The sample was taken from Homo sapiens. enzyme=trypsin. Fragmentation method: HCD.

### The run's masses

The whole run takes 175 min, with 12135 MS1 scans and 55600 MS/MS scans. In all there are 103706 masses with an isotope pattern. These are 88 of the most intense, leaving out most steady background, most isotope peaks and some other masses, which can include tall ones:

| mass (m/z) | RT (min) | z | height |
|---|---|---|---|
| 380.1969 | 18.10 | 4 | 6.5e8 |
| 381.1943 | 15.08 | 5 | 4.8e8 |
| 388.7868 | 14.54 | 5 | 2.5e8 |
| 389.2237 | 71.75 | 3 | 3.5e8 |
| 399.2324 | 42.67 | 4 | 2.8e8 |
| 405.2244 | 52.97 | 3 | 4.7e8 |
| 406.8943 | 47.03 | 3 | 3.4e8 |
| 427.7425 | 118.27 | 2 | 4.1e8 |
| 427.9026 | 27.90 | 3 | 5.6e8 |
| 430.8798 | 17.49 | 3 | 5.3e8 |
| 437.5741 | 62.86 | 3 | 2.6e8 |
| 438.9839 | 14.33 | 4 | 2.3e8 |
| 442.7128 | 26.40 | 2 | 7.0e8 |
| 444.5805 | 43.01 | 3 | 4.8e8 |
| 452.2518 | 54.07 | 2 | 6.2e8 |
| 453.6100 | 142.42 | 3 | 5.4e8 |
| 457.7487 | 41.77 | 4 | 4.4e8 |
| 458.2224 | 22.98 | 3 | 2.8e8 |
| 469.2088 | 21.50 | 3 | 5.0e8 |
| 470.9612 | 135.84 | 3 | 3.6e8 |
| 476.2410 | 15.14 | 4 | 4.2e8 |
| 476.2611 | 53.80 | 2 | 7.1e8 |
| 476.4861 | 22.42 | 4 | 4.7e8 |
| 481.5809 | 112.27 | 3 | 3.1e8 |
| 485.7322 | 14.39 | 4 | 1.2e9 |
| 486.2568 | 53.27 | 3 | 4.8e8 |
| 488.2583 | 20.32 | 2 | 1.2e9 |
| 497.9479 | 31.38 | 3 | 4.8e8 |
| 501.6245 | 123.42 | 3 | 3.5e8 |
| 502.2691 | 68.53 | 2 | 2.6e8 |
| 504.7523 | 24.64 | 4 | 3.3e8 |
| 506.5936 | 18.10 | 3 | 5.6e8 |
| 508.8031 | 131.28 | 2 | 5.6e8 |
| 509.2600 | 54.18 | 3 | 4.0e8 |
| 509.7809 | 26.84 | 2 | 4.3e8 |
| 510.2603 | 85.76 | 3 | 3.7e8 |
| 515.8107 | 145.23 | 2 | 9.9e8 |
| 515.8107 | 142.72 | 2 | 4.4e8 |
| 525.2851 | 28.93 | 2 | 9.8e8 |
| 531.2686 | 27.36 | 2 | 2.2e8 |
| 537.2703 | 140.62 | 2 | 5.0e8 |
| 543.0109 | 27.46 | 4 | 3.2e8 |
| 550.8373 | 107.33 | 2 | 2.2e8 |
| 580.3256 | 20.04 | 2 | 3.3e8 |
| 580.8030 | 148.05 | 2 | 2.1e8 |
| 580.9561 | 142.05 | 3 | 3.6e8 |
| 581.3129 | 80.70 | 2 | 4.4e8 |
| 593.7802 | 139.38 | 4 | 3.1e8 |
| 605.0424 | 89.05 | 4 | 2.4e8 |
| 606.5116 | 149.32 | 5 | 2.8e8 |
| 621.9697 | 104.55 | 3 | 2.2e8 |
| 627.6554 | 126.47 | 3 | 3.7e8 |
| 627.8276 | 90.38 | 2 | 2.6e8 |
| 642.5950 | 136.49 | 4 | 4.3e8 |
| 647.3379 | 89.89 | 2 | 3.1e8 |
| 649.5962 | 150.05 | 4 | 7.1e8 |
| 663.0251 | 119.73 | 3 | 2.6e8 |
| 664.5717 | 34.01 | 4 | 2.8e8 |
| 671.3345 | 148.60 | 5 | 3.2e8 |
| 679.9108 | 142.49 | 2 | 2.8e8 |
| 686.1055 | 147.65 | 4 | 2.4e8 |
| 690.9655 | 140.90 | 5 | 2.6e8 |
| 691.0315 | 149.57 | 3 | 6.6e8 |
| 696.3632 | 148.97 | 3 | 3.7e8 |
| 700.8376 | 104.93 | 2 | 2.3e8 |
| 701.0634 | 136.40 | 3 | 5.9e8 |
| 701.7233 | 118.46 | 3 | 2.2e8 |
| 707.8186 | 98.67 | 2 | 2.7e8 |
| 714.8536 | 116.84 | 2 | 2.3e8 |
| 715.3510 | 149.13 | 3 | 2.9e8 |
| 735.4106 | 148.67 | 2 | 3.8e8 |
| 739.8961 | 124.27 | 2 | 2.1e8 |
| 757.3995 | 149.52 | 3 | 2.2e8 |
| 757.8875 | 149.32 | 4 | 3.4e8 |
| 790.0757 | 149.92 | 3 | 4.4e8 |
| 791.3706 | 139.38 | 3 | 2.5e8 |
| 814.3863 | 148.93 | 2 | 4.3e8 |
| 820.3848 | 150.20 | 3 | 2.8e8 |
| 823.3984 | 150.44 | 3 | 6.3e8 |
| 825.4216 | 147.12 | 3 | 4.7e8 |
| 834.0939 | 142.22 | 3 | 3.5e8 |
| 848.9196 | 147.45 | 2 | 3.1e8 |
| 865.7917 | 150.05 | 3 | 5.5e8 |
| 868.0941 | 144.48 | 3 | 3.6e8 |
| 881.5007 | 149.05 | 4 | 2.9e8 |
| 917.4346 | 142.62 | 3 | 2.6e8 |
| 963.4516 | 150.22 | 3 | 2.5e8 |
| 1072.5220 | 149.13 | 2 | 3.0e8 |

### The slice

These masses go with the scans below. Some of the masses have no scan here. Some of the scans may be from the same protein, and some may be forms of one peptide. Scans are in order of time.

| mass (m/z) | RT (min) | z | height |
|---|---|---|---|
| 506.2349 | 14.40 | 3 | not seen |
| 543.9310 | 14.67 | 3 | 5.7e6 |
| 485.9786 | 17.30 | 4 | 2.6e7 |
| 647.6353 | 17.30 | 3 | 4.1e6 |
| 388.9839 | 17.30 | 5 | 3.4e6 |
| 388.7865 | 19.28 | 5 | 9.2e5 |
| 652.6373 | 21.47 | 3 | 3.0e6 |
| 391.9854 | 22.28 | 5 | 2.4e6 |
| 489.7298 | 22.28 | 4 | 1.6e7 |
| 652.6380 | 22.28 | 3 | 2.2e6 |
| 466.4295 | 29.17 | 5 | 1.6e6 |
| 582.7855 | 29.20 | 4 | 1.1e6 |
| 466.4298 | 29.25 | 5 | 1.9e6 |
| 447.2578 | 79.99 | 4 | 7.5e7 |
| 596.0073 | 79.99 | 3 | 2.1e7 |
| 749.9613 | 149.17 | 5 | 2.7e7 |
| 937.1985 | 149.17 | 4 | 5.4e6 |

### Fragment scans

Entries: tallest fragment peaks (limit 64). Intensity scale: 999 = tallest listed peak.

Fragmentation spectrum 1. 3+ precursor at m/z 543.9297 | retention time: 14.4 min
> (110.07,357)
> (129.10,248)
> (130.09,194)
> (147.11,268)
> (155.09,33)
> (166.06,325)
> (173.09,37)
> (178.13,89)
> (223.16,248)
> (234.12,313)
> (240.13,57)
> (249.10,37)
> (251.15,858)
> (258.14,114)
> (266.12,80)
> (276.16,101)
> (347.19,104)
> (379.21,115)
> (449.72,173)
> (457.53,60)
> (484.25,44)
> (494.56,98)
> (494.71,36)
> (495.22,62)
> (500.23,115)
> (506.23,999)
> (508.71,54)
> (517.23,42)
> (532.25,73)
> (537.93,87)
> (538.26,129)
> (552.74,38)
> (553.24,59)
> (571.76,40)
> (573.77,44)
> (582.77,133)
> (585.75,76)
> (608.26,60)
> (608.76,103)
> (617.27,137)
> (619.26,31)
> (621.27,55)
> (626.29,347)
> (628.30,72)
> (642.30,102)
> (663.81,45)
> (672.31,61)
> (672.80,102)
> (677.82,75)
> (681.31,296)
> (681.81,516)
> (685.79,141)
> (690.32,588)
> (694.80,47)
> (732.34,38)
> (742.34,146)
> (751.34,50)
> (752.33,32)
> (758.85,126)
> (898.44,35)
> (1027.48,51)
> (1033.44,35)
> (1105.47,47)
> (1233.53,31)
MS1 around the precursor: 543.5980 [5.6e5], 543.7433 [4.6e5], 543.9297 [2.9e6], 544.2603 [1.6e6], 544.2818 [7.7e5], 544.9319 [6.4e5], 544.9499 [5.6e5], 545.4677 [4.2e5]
Peak labels:
147.11 → y1
276.16 → y2
347.19 → y3
484.25 → y4
898.44 → y7
449.72 → y7^2+
1027.48 → y8
582.77 → y9^2+
626.29 → y10^2+
690.32 → y11^2+
758.85 → y12^2+
506.23 → y12^3+
251.15 → b2
379.21 → b3
732.34 → b6
573.77 → b9^2+
642.30 → b10^2+
677.82 → b11^2+
742.34 → b12^2+
129.10 → y1-18
130.09 → y1-17
258.14 → y2-18
681.31 → y11-18^2+
681.81 → y11-17^2+
223.16 → a2
537.93 → p-18^3+
538.26 → p-17^3+
266.12 → int HQ
110.07 → imm. H
Top hit: LHQSHEEREHAEK, 99%
From: Ferritin heavy chain (FTH1, P02794)

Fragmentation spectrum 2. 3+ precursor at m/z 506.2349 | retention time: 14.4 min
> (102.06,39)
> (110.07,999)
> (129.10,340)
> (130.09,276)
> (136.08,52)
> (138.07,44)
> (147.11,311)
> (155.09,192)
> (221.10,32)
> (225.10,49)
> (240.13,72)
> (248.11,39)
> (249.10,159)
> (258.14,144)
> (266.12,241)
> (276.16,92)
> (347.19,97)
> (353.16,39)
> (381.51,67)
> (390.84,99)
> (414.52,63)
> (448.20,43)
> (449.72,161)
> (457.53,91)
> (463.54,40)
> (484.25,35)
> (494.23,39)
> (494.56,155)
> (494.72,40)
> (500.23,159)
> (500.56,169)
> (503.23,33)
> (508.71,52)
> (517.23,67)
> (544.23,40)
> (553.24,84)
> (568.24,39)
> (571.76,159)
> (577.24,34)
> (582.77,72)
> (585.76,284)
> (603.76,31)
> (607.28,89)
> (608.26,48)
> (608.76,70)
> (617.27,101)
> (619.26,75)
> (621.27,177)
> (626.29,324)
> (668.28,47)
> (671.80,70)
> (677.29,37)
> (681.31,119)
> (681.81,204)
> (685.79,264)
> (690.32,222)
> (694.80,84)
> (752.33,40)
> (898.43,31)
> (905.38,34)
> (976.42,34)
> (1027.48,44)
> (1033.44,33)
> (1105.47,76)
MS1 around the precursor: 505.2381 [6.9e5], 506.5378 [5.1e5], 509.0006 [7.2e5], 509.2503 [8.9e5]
Against scan 1, this peptide measures about 113.08 Da lighter. The peaks in common include that scan's y3, y4, y7, y7^2+, y8, y9^2+, y10^2+ and y11^2+. Shifted by that mass, divided by the ion's charge: that scan's b3 to 266.12 (b2 here), b6 to 619.26 (b5 here), b9^2+ to 517.23 (b8^2+ here), b10^2+ to 585.76 (b9^2+ here), b11^2+ to 621.27 (b10^2+ here).
Peak labels:
147.11 → y1
276.16 → y2
347.19 → y3
484.25 → y4
898.43 → y7
449.72 → y7^2+
1027.48 → y8
582.77 → y9^2+
626.29 → y10^2+
690.32 → y11^2+
266.12 → b2
353.16 → b3
619.26 → b5
1033.44 → b8
517.23 → b8^2+
585.76 → b9^2+
621.27 → b10^2+
685.79 → b11^2+
129.10 → y1-18
130.09 → y1-17
258.14 → y2-18
681.31 → y11-18^2+
681.81 → y11-17^2+
248.11 → b2-18
249.10 → b2-17
508.71 → b8-17^2+
577.24 → b9-17^2+
677.29 → b11-17^2+
500.23 → p-18^3+
500.56 → p-17^3+
225.10 → int SH
544.23 → int EERE
102.06 → imm. E
110.07 → imm. H
Top hit: HQSHEEREHAEK, 99%
From: Ferritin heavy chain (FTH1, P02794)

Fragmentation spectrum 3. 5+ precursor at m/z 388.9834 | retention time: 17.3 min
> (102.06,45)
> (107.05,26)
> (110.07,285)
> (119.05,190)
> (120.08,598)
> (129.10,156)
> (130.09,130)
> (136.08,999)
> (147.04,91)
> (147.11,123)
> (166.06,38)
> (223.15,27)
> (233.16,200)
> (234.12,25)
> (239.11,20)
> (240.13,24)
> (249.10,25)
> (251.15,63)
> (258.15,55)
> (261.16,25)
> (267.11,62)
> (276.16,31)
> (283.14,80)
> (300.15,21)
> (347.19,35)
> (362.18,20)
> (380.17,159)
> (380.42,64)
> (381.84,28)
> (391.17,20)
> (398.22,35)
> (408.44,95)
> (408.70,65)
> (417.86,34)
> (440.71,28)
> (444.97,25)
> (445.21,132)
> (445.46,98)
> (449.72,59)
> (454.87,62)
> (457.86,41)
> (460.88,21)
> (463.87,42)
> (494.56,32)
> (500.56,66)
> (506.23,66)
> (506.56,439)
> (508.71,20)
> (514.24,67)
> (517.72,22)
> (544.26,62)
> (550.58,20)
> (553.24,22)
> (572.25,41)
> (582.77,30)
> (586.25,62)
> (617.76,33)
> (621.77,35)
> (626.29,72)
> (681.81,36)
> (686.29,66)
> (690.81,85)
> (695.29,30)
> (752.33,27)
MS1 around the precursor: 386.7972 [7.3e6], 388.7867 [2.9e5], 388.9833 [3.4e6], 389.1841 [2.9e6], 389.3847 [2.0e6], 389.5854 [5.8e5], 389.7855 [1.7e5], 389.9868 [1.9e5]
Relative to scan 1, this peptide measures about 311.11 Da heavier. The peaks in common include that scan's y1, y2, y3, y7^2+, y9^2+ and y10^2+.
Peak labels:
147.11 → y1
276.16 → y2
347.19 → y3
449.72 → y7^2+
300.15 → y7^3+
514.24 → y8^2+
582.77 → y9^2+
626.29 → y10^2+
417.86 → y10^3+
690.81 → y11^2+
460.88 → y11^3+
506.56 → y12^3+
544.26 → y13^3+
129.10 → y1-18
130.09 → y1-17
258.15 → y2-18
681.81 → y11-18^2+
380.17 → b6-18^2+
283.14 → a2
223.15 → int LH-28
233.16 → int FL-28
239.11 → int HQ[+0.9840]-28
251.15 → int LH
261.16 → int FL
267.11 → int HQ[+0.9840]
398.22 → int FLH
102.06 → imm. E
110.07 → imm. H
120.08 → imm. F
136.08 → imm. Y
Top hit: YFLHQ[+0.9840]SHEEREHAEK, 98%
From: Ferritin heavy chain (FTH1, P02794)

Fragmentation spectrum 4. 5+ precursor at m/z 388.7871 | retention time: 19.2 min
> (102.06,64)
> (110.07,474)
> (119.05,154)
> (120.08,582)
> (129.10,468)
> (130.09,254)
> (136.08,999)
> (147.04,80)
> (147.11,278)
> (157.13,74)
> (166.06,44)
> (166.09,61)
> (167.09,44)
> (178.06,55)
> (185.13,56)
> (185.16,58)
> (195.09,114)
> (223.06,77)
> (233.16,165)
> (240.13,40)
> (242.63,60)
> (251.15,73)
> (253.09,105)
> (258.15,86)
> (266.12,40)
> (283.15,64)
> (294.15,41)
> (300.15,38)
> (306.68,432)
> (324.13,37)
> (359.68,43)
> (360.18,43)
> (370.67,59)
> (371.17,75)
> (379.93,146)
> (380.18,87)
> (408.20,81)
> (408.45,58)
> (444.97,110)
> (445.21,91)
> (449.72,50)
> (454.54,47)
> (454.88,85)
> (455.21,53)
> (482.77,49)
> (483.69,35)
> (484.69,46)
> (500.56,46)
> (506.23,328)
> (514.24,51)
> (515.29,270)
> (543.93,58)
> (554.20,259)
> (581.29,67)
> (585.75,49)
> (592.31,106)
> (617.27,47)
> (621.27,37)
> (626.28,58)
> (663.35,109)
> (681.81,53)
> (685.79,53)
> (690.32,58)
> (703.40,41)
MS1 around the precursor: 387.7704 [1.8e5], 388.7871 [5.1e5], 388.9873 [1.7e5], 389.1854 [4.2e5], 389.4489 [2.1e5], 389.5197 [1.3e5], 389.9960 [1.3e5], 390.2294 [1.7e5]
Against scan 3, this peptide measures about 0.98 Da lighter. The peaks in common include scan 3's y1, y7^2+, y7^3+, y8^2+ and y10^2+. Shifted by that mass, divided by the ion's charge: scan 3's y11^2+ to 690.32, y12^3+ to 506.23, y13^3+ to 543.93.
Peak labels:
147.11 → y1
242.63 → y4^2+
449.72 → y7^2+
300.15 → y7^3+
514.24 → y8^2+
626.28 → y10^2+
690.32 → y11^2+
506.23 → y12^3+
543.93 → y13^3+
129.10 → y1-18
130.09 → y1-17
258.15 → y2-18
681.81 → y11-17^2+
380.18 → b6-17^2+
283.15 → a2
251.15 → int LH
266.12 → int HQ
102.06 → imm. E
110.07 → imm. H
120.08 → imm. F
136.08 → imm. Y
Top hit: YFLHQSHEEREHAEK, 99%
From: Ferritin heavy chain (FTH1, P02794)

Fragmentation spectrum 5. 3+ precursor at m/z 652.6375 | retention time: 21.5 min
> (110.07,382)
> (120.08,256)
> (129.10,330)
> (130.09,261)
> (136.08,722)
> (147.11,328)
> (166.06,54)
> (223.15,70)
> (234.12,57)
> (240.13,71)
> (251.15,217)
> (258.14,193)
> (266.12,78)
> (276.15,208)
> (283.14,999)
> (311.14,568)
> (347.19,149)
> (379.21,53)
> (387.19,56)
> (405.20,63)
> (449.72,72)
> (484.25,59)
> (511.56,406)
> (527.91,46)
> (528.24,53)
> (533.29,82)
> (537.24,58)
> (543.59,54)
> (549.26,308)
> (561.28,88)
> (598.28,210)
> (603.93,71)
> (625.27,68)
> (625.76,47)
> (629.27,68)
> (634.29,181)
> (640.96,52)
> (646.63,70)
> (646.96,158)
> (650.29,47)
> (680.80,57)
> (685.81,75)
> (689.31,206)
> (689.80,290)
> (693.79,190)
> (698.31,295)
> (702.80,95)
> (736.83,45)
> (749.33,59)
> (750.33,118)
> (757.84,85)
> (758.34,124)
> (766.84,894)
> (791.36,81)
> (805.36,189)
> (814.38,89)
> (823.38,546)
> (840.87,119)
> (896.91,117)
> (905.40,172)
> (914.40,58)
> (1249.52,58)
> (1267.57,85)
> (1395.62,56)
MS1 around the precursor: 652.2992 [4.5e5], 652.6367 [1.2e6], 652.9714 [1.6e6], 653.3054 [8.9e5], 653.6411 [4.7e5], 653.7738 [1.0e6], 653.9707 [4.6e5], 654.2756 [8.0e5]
Against scan 4, this peptide measures about 15.99 Da heavier. The peaks in common include that scan's y1 and y7^2+. Moved by the same mass, divided by the ion's charge: that scan's y10^2+ to 634.29, y11^2+ to 698.31, y12^3+ to 511.56, y13^3+ to 549.26.
Peak labels:
147.11 → y1
276.15 → y2
347.19 → y3
484.25 → y4
449.72 → y7^2+
1267.57 → y10
634.29 → y10^2+
1395.62 → y11
698.31 → y11^2+
766.84 → y12^2+
511.56 → y12^3+
823.38 → y13^2+
549.26 → y13^3+
598.28 → y14^3+
311.14 → b2
561.28 → b4
736.83 → b11^2+
805.36 → b12^2+
840.87 → b13^2+
905.40 → b14^2+
129.10 → y1-18
130.09 → y1-17
258.14 → y2-18
689.31 → y11-18^2+
689.80 → y11-17^2+
757.84 → y12-18^2+
758.34 → y12-17^2+
814.38 → y13-18^2+
283.14 → a2
533.29 → a4
646.63 → p-18^3+
646.96 → p-17^3+
223.15 → int LH-28
251.15 → int LH
266.12 → int HQ
379.21 → int LHQ
110.07 → imm. H
120.08 → imm. F
136.08 → imm. Y
Top hit: YFLHQSH[+15.9949]EEREHAEK, 70%; else something unlisted, 30%
From: Ferritin heavy chain (FTH1, P02794), if the peptide is right

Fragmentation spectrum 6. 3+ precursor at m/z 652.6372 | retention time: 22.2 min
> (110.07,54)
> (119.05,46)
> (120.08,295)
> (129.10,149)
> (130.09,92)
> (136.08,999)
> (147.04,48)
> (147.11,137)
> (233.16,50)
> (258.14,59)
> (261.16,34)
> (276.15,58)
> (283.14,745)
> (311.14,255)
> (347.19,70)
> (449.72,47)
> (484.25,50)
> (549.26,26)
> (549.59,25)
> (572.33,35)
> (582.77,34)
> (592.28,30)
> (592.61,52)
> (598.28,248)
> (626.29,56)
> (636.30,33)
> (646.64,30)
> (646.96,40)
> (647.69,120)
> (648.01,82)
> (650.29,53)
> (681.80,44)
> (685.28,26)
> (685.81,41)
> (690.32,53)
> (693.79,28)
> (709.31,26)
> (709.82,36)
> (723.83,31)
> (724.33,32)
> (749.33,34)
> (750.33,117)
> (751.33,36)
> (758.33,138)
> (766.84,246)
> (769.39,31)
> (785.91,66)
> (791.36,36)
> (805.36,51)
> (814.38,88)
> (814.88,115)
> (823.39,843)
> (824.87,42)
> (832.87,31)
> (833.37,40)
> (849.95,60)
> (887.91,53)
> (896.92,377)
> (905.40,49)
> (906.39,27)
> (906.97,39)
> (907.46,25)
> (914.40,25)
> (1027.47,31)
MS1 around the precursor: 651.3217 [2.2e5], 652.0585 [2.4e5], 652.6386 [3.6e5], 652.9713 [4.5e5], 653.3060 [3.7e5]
Relative to scan 4, the neutral mass is about 15.99 Da heavier. The peaks in common include scan 4's y1, y7^2+, y10^2+ and y11^2+. Shifted by that mass, divided by the ion's charge: that scan's y13^3+ to 549.26.
Peak labels:
147.11 → y1
276.15 → y2
347.19 → y3
484.25 → y4
769.39 → y6
449.72 → y7^2+
1027.47 → y8
582.77 → y9^2+
626.29 → y10^2+
690.32 → y11^2+
766.84 → y12^2+
823.39 → y13^2+
549.26 → y13^3+
896.92 → y14^2+
598.28 → y14^3+
311.14 → b2
805.36 → b12^2+
905.40 → b14^2+
129.10 → y1-18
130.09 → y1-17
258.14 → y2-18
681.80 → y11-17^2+
758.33 → y12-17^2+
814.38 → y13-18^2+
814.88 → y13-17^2+
887.91 → y14-18^2+
283.14 → a2
646.64 → p-18^3+
646.96 → p-17^3+
233.16 → int FL-28
261.16 → int FL
110.07 → imm. H
120.08 → imm. F
136.08 → imm. Y
Top hit: YFLH[+15.9949]QSHEEREHAEK, 90%
From: Ferritin heavy chain (FTH1, P02794)

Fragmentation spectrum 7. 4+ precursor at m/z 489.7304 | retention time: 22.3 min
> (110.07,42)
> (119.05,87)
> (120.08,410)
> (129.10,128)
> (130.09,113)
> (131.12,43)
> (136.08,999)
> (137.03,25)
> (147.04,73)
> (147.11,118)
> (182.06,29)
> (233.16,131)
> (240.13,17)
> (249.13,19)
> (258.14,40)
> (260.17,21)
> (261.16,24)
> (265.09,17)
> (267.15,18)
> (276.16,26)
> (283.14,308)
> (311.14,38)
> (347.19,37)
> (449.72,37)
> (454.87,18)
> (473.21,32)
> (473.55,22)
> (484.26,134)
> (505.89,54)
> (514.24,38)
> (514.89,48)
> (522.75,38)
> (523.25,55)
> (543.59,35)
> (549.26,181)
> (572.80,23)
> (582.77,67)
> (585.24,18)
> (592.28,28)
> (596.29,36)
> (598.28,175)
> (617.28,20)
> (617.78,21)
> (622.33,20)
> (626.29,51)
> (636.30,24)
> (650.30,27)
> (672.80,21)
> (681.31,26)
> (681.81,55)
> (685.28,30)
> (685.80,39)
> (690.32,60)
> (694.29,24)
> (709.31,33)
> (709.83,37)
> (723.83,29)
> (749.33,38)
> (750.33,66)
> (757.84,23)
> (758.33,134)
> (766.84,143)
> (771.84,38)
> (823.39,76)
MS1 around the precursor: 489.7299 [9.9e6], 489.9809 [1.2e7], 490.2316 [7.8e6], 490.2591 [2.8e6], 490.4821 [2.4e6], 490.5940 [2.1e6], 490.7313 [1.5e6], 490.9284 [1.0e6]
The same neutral mass as scan 6, at another charge and at about the same time. The peaks in common include scan 6's y7^2+, y9^2+, y10^2+, y11^2+, y12^2+, y13^2+, y13^3+ and y14^3+.
Peak labels:
147.11 → y1
276.16 → y2
347.19 → y3
484.26 → y4
449.72 → y7^2+
514.24 → y8^2+
582.77 → y9^2+
626.29 → y10^2+
690.32 → y11^2+
766.84 → y12^2+
823.39 → y13^2+
549.26 → y13^3+
598.28 → y14^3+
311.14 → b2
129.10 → y1-18
130.09 → y1-17
258.14 → y2-18
617.78 → y10-17^2+
681.31 → y11-18^2+
681.81 → y11-17^2+
757.84 → y12-18^2+
758.33 → y12-17^2+
283.14 → a2
233.16 → int FL-28
261.16 → int FL
267.15 → int LH[+15.9949]
110.07 → imm. H
120.08 → imm. F
136.08 → imm. Y
Top hit: YFLH[+15.9949]QSHEEREHAEK, 90%
From: Ferritin heavy chain (FTH1, P02794)

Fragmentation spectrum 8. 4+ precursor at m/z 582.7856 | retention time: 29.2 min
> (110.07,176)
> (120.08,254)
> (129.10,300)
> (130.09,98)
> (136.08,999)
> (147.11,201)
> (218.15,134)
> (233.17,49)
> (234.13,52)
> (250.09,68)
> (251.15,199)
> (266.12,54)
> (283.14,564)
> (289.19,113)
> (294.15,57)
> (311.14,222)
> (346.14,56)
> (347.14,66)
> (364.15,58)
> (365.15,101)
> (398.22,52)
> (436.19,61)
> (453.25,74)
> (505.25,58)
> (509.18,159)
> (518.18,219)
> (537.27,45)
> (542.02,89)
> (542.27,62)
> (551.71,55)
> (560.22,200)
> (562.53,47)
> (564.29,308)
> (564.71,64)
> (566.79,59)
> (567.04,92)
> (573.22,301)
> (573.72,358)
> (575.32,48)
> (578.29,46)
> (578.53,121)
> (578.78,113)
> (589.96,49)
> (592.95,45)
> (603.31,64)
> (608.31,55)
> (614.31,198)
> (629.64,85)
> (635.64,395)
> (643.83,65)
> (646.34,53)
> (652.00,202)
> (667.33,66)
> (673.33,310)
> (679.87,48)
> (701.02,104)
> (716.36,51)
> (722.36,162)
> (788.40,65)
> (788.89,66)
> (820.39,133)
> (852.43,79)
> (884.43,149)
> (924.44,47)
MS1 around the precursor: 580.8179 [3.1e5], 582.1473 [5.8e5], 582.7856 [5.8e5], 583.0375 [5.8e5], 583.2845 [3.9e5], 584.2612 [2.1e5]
Compared with scan 7, the neutral mass is about 372.22 Da heavier. Recurring here: that scan's b2 and y1. Moved by the same mass, divided by the ion's charge: scan 7's y13^3+ to 673.33 (y16^3+ here), y14^3+ to 722.36 (y17^3+ here).
Peak labels:
147.11 → y1
294.15 → y2
643.83 → y10^2+
820.39 → y13^2+
884.43 → y14^2+
589.96 → y14^3+
635.64 → y15^3+
673.33 → y16^3+
505.25 → y16^4+
722.36 → y17^3+
542.02 → y17^4+
311.14 → b2
129.10 → y1-18
130.09 → y1-17
788.40 → y13-64^2+
852.43 → y14-64^2+
283.14 → a2
566.79 → p-64^4+
578.29 → p-18^4+
578.53 → p-17^4+
251.15 → int LH
266.12 → int HQ
398.22 → int FLH
110.07 → imm. H
120.08 → imm. F
136.08 → imm. Y
542.27 → y17^4+ iso1
567.04 → p-64^4+ iso1
578.78 → p-17^4+ iso1
Top hit: YFLHQSHEEREHAEKLM[+15.9949]K, 90%
From: Ferritin heavy chain (FTH1, P02794)

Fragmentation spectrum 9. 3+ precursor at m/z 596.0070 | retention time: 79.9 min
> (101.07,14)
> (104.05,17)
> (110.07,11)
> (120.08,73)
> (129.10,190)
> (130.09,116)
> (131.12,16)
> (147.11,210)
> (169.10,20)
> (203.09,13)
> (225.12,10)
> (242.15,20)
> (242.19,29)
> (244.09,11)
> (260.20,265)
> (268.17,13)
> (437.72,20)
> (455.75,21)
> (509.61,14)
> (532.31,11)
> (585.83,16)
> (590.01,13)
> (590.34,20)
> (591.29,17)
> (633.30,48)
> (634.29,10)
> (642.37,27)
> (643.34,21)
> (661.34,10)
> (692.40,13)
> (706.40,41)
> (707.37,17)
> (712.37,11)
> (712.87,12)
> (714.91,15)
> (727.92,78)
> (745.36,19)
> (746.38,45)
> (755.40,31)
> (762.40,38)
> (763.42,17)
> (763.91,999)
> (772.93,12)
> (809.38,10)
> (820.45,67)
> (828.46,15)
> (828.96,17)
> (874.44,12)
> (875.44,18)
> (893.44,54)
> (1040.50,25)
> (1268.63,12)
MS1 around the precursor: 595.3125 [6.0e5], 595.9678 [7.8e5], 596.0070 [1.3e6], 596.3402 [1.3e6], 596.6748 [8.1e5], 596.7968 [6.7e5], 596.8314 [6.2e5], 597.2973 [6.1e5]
Peak labels:
147.11 → y1
260.20 → y2
772.93 → y13^2+
242.15 → b2
455.75 → b8^2+
585.83 → b10^2+
642.37 → b11^2+
706.40 → b12^2+
763.91 → b13^2+
820.45 → b14^2+
129.10 → y1-18
130.09 → y1-17
242.19 → y2-18
828.46 → y14-17^2+
225.12 → b2-17
755.40 → b13-17^2+
590.01 → p-18^3+
244.09 → int QD
101.07 → imm. Q
120.08 → imm. F
590.34 → p-18^3+ iso1
828.96 → y14-17^2+ iso1
Top hit: LQNQRGGRIFLQDIK, 99%
From: Ferritin heavy chain (FTH1, P02794)

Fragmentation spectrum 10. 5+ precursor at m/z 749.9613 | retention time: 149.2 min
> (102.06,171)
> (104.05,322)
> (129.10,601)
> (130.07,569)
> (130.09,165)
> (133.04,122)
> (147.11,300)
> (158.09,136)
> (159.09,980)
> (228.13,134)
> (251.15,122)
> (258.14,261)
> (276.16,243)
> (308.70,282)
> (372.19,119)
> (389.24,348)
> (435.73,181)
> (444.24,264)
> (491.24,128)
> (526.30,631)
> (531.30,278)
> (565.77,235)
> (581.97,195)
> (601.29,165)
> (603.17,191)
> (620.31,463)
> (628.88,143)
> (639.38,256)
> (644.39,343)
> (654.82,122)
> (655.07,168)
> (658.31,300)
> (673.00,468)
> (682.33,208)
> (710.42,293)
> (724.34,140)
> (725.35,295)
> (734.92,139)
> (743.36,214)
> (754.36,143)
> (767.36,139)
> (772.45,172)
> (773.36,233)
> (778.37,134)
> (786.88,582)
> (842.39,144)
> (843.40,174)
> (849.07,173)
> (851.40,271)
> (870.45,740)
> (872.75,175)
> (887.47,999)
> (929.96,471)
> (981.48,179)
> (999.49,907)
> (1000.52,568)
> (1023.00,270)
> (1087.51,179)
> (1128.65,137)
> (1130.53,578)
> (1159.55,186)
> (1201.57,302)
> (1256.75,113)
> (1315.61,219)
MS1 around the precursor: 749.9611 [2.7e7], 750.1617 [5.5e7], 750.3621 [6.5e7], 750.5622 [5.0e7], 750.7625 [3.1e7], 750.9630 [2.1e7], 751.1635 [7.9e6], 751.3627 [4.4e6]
Peak labels:
147.11 → y1
276.16 → y2
389.24 → y3
526.30 → y4
639.38 → y5
710.42 → y6
870.45 → y7
435.73 → y7^2+
999.49 → y8
1130.53 → y9
565.77 → y9^2+
1201.57 → y10
601.29 → y10^2+
1315.61 → y11
658.31 → y11^2+
743.36 → y13^2+
786.88 → y14^2+
851.40 → y15^2+
531.30 → b5
644.39 → b6
772.45 → b7
887.47 → b8
444.24 → b8^2+
1128.65 → b10
1256.75 → b11
628.88 → b11^2+
734.92 → b13^2+
581.97 → b15^3+
929.96 → b16^2+
620.31 → b16^3+
1023.00 → b17^2+
682.33 → b17^3+
1087.51 → b18^2+
725.35 → b18^3+
754.36 → b19^3+
1159.55 → b20^2+
849.07 → b22^3+
872.75 → b23^3+
129.10 → y1-18
130.09 → y1-17
258.14 → y2-18
981.48 → y8-18
491.24 → y8-18^2+
778.37 → y14-17^2+
842.39 → y15-18^2+
228.13 → int LN
251.15 → int LH
372.19 → int SGLN
603.17 → int PDC[+57.0215]DD
102.06 → imm. E
104.05 → imm. M
133.04 → imm. C(cam)
159.09 → imm. W
Top hit: GGRIFLQDIKKPDC[+57.0215]DDWESGLNAMEC[+57.0215]ALHLEK, 99%
From: Ferritin heavy chain (FTH1, P02794)

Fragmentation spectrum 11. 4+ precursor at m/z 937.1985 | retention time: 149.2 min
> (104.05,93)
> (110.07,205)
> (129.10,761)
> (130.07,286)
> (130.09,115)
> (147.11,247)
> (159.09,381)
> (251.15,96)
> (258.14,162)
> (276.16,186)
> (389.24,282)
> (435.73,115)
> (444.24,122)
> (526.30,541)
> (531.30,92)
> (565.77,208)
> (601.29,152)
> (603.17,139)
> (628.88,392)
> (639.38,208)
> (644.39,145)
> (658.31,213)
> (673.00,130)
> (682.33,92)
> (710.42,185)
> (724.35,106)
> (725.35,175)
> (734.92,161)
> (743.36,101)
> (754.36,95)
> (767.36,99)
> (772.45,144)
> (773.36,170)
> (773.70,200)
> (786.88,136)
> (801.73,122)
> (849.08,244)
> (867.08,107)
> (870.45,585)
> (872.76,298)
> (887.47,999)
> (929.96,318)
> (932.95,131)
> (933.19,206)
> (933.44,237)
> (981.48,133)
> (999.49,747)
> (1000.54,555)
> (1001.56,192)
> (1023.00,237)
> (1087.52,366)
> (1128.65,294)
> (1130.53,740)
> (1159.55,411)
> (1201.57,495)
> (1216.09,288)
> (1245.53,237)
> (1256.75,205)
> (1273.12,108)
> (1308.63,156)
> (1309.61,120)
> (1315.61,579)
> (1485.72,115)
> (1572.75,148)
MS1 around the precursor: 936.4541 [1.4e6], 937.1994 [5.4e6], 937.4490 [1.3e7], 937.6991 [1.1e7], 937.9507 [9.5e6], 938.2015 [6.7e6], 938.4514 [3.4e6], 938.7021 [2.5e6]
The same neutral mass as scan 10, in a different charge state and at about the same time. Shared peaks include scan 10's y9, y9^2+, y10, y10^2+, y11, y11^2+, y13^2+ and y14^2+.
Peak labels:
147.11 → y1
276.16 → y2
389.24 → y3
526.30 → y4
639.38 → y5
710.42 → y6
870.45 → y7
435.73 → y7^2+
999.49 → y8
1130.53 → y9
565.77 → y9^2+
1201.57 → y10
601.29 → y10^2+
1315.61 → y11
658.31 → y11^2+
1485.72 → y13
743.36 → y13^2+
1572.75 → y14
786.88 → y14^2+
1245.53 → y21^2+
531.30 → b5
644.39 → b6
772.45 → b7
887.47 → b8
444.24 → b8^2+
1128.65 → b10
1256.75 → b11
628.88 → b11^2+
734.92 → b13^2+
929.96 → b16^2+
1023.00 → b17^2+
682.33 → b17^3+
1087.52 → b18^2+
725.35 → b18^3+
754.36 → b19^3+
1159.55 → b20^2+
1216.09 → b21^2+
1273.12 → b22^2+
849.08 → b22^3+
1308.63 → b23^2+
872.76 → b23^3+
129.10 → y1-18
130.09 → y1-17
258.14 → y2-18
981.48 → y8-18
932.95 → p-17^4+
251.15 → int LH
603.17 → int PDC[+57.0215]DD
104.05 → imm. M
110.07 → imm. H
159.09 → imm. W
933.19 → p-17^4+ iso1
933.44 → p-17^4+ iso2
Top hit: GGRIFLQDIKKPDC[+57.0215]DDWESGLNAMEC[+57.0215]ALHLEK, 99%
From: Ferritin heavy chain (FTH1, P02794)

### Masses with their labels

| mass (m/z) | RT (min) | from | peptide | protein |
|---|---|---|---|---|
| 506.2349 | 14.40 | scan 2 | HQSHEEREHAEK | FTH1 |
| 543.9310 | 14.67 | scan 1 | LHQSHEEREHAEK | FTH1 |
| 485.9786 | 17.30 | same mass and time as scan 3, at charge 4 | YFLHQ[+0.9840]SHEEREHAEK | FTH1 |
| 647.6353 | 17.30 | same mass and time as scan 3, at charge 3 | YFLHQ[+0.9840]SHEEREHAEK | FTH1 |
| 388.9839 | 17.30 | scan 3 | YFLHQ[+0.9840]SHEEREHAEK | FTH1 |
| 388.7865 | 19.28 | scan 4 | YFLHQSHEEREHAEK | FTH1 |
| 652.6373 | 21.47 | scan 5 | YFLHQSH[+15.9949]EEREHAEK (uncertain) | FTH1, if the peptide is right |
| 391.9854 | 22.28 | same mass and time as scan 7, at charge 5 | YFLH[+15.9949]QSHEEREHAEK | FTH1 |
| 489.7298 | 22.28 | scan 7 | YFLH[+15.9949]QSHEEREHAEK | FTH1 |
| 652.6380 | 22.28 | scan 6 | YFLH[+15.9949]QSHEEREHAEK | FTH1 |
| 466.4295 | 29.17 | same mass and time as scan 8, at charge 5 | YFLHQSHEEREHAEKLM[+15.9949]K | FTH1 |
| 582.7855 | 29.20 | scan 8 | YFLHQSHEEREHAEKLM[+15.9949]K | FTH1 |
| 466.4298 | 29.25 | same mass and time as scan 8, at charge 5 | YFLHQSHEEREHAEKLM[+15.9949]K | FTH1 |
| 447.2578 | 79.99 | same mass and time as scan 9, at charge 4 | LQNQRGGRIFLQDIK | FTH1 |
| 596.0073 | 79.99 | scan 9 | LQNQRGGRIFLQDIK | FTH1 |
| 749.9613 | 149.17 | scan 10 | GGRIFLQDIKKPDC[+57.0215]DDWESGLNAMEC[+57.0215]ALHLEK | FTH1 |
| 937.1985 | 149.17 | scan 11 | GGRIFLQDIKKPDC[+57.0215]DDWESGLNAMEC[+57.0215]ALHLEK | FTH1 |

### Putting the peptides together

- Scans 1, 2, 3, 4, 6, 7, 8, 9, 10 and 11: 6 peptides of Ferritin heavy chain (FTH1, P02794). These scans cover residues 55-109 of its 183 residues. Scan 5 may belong here too.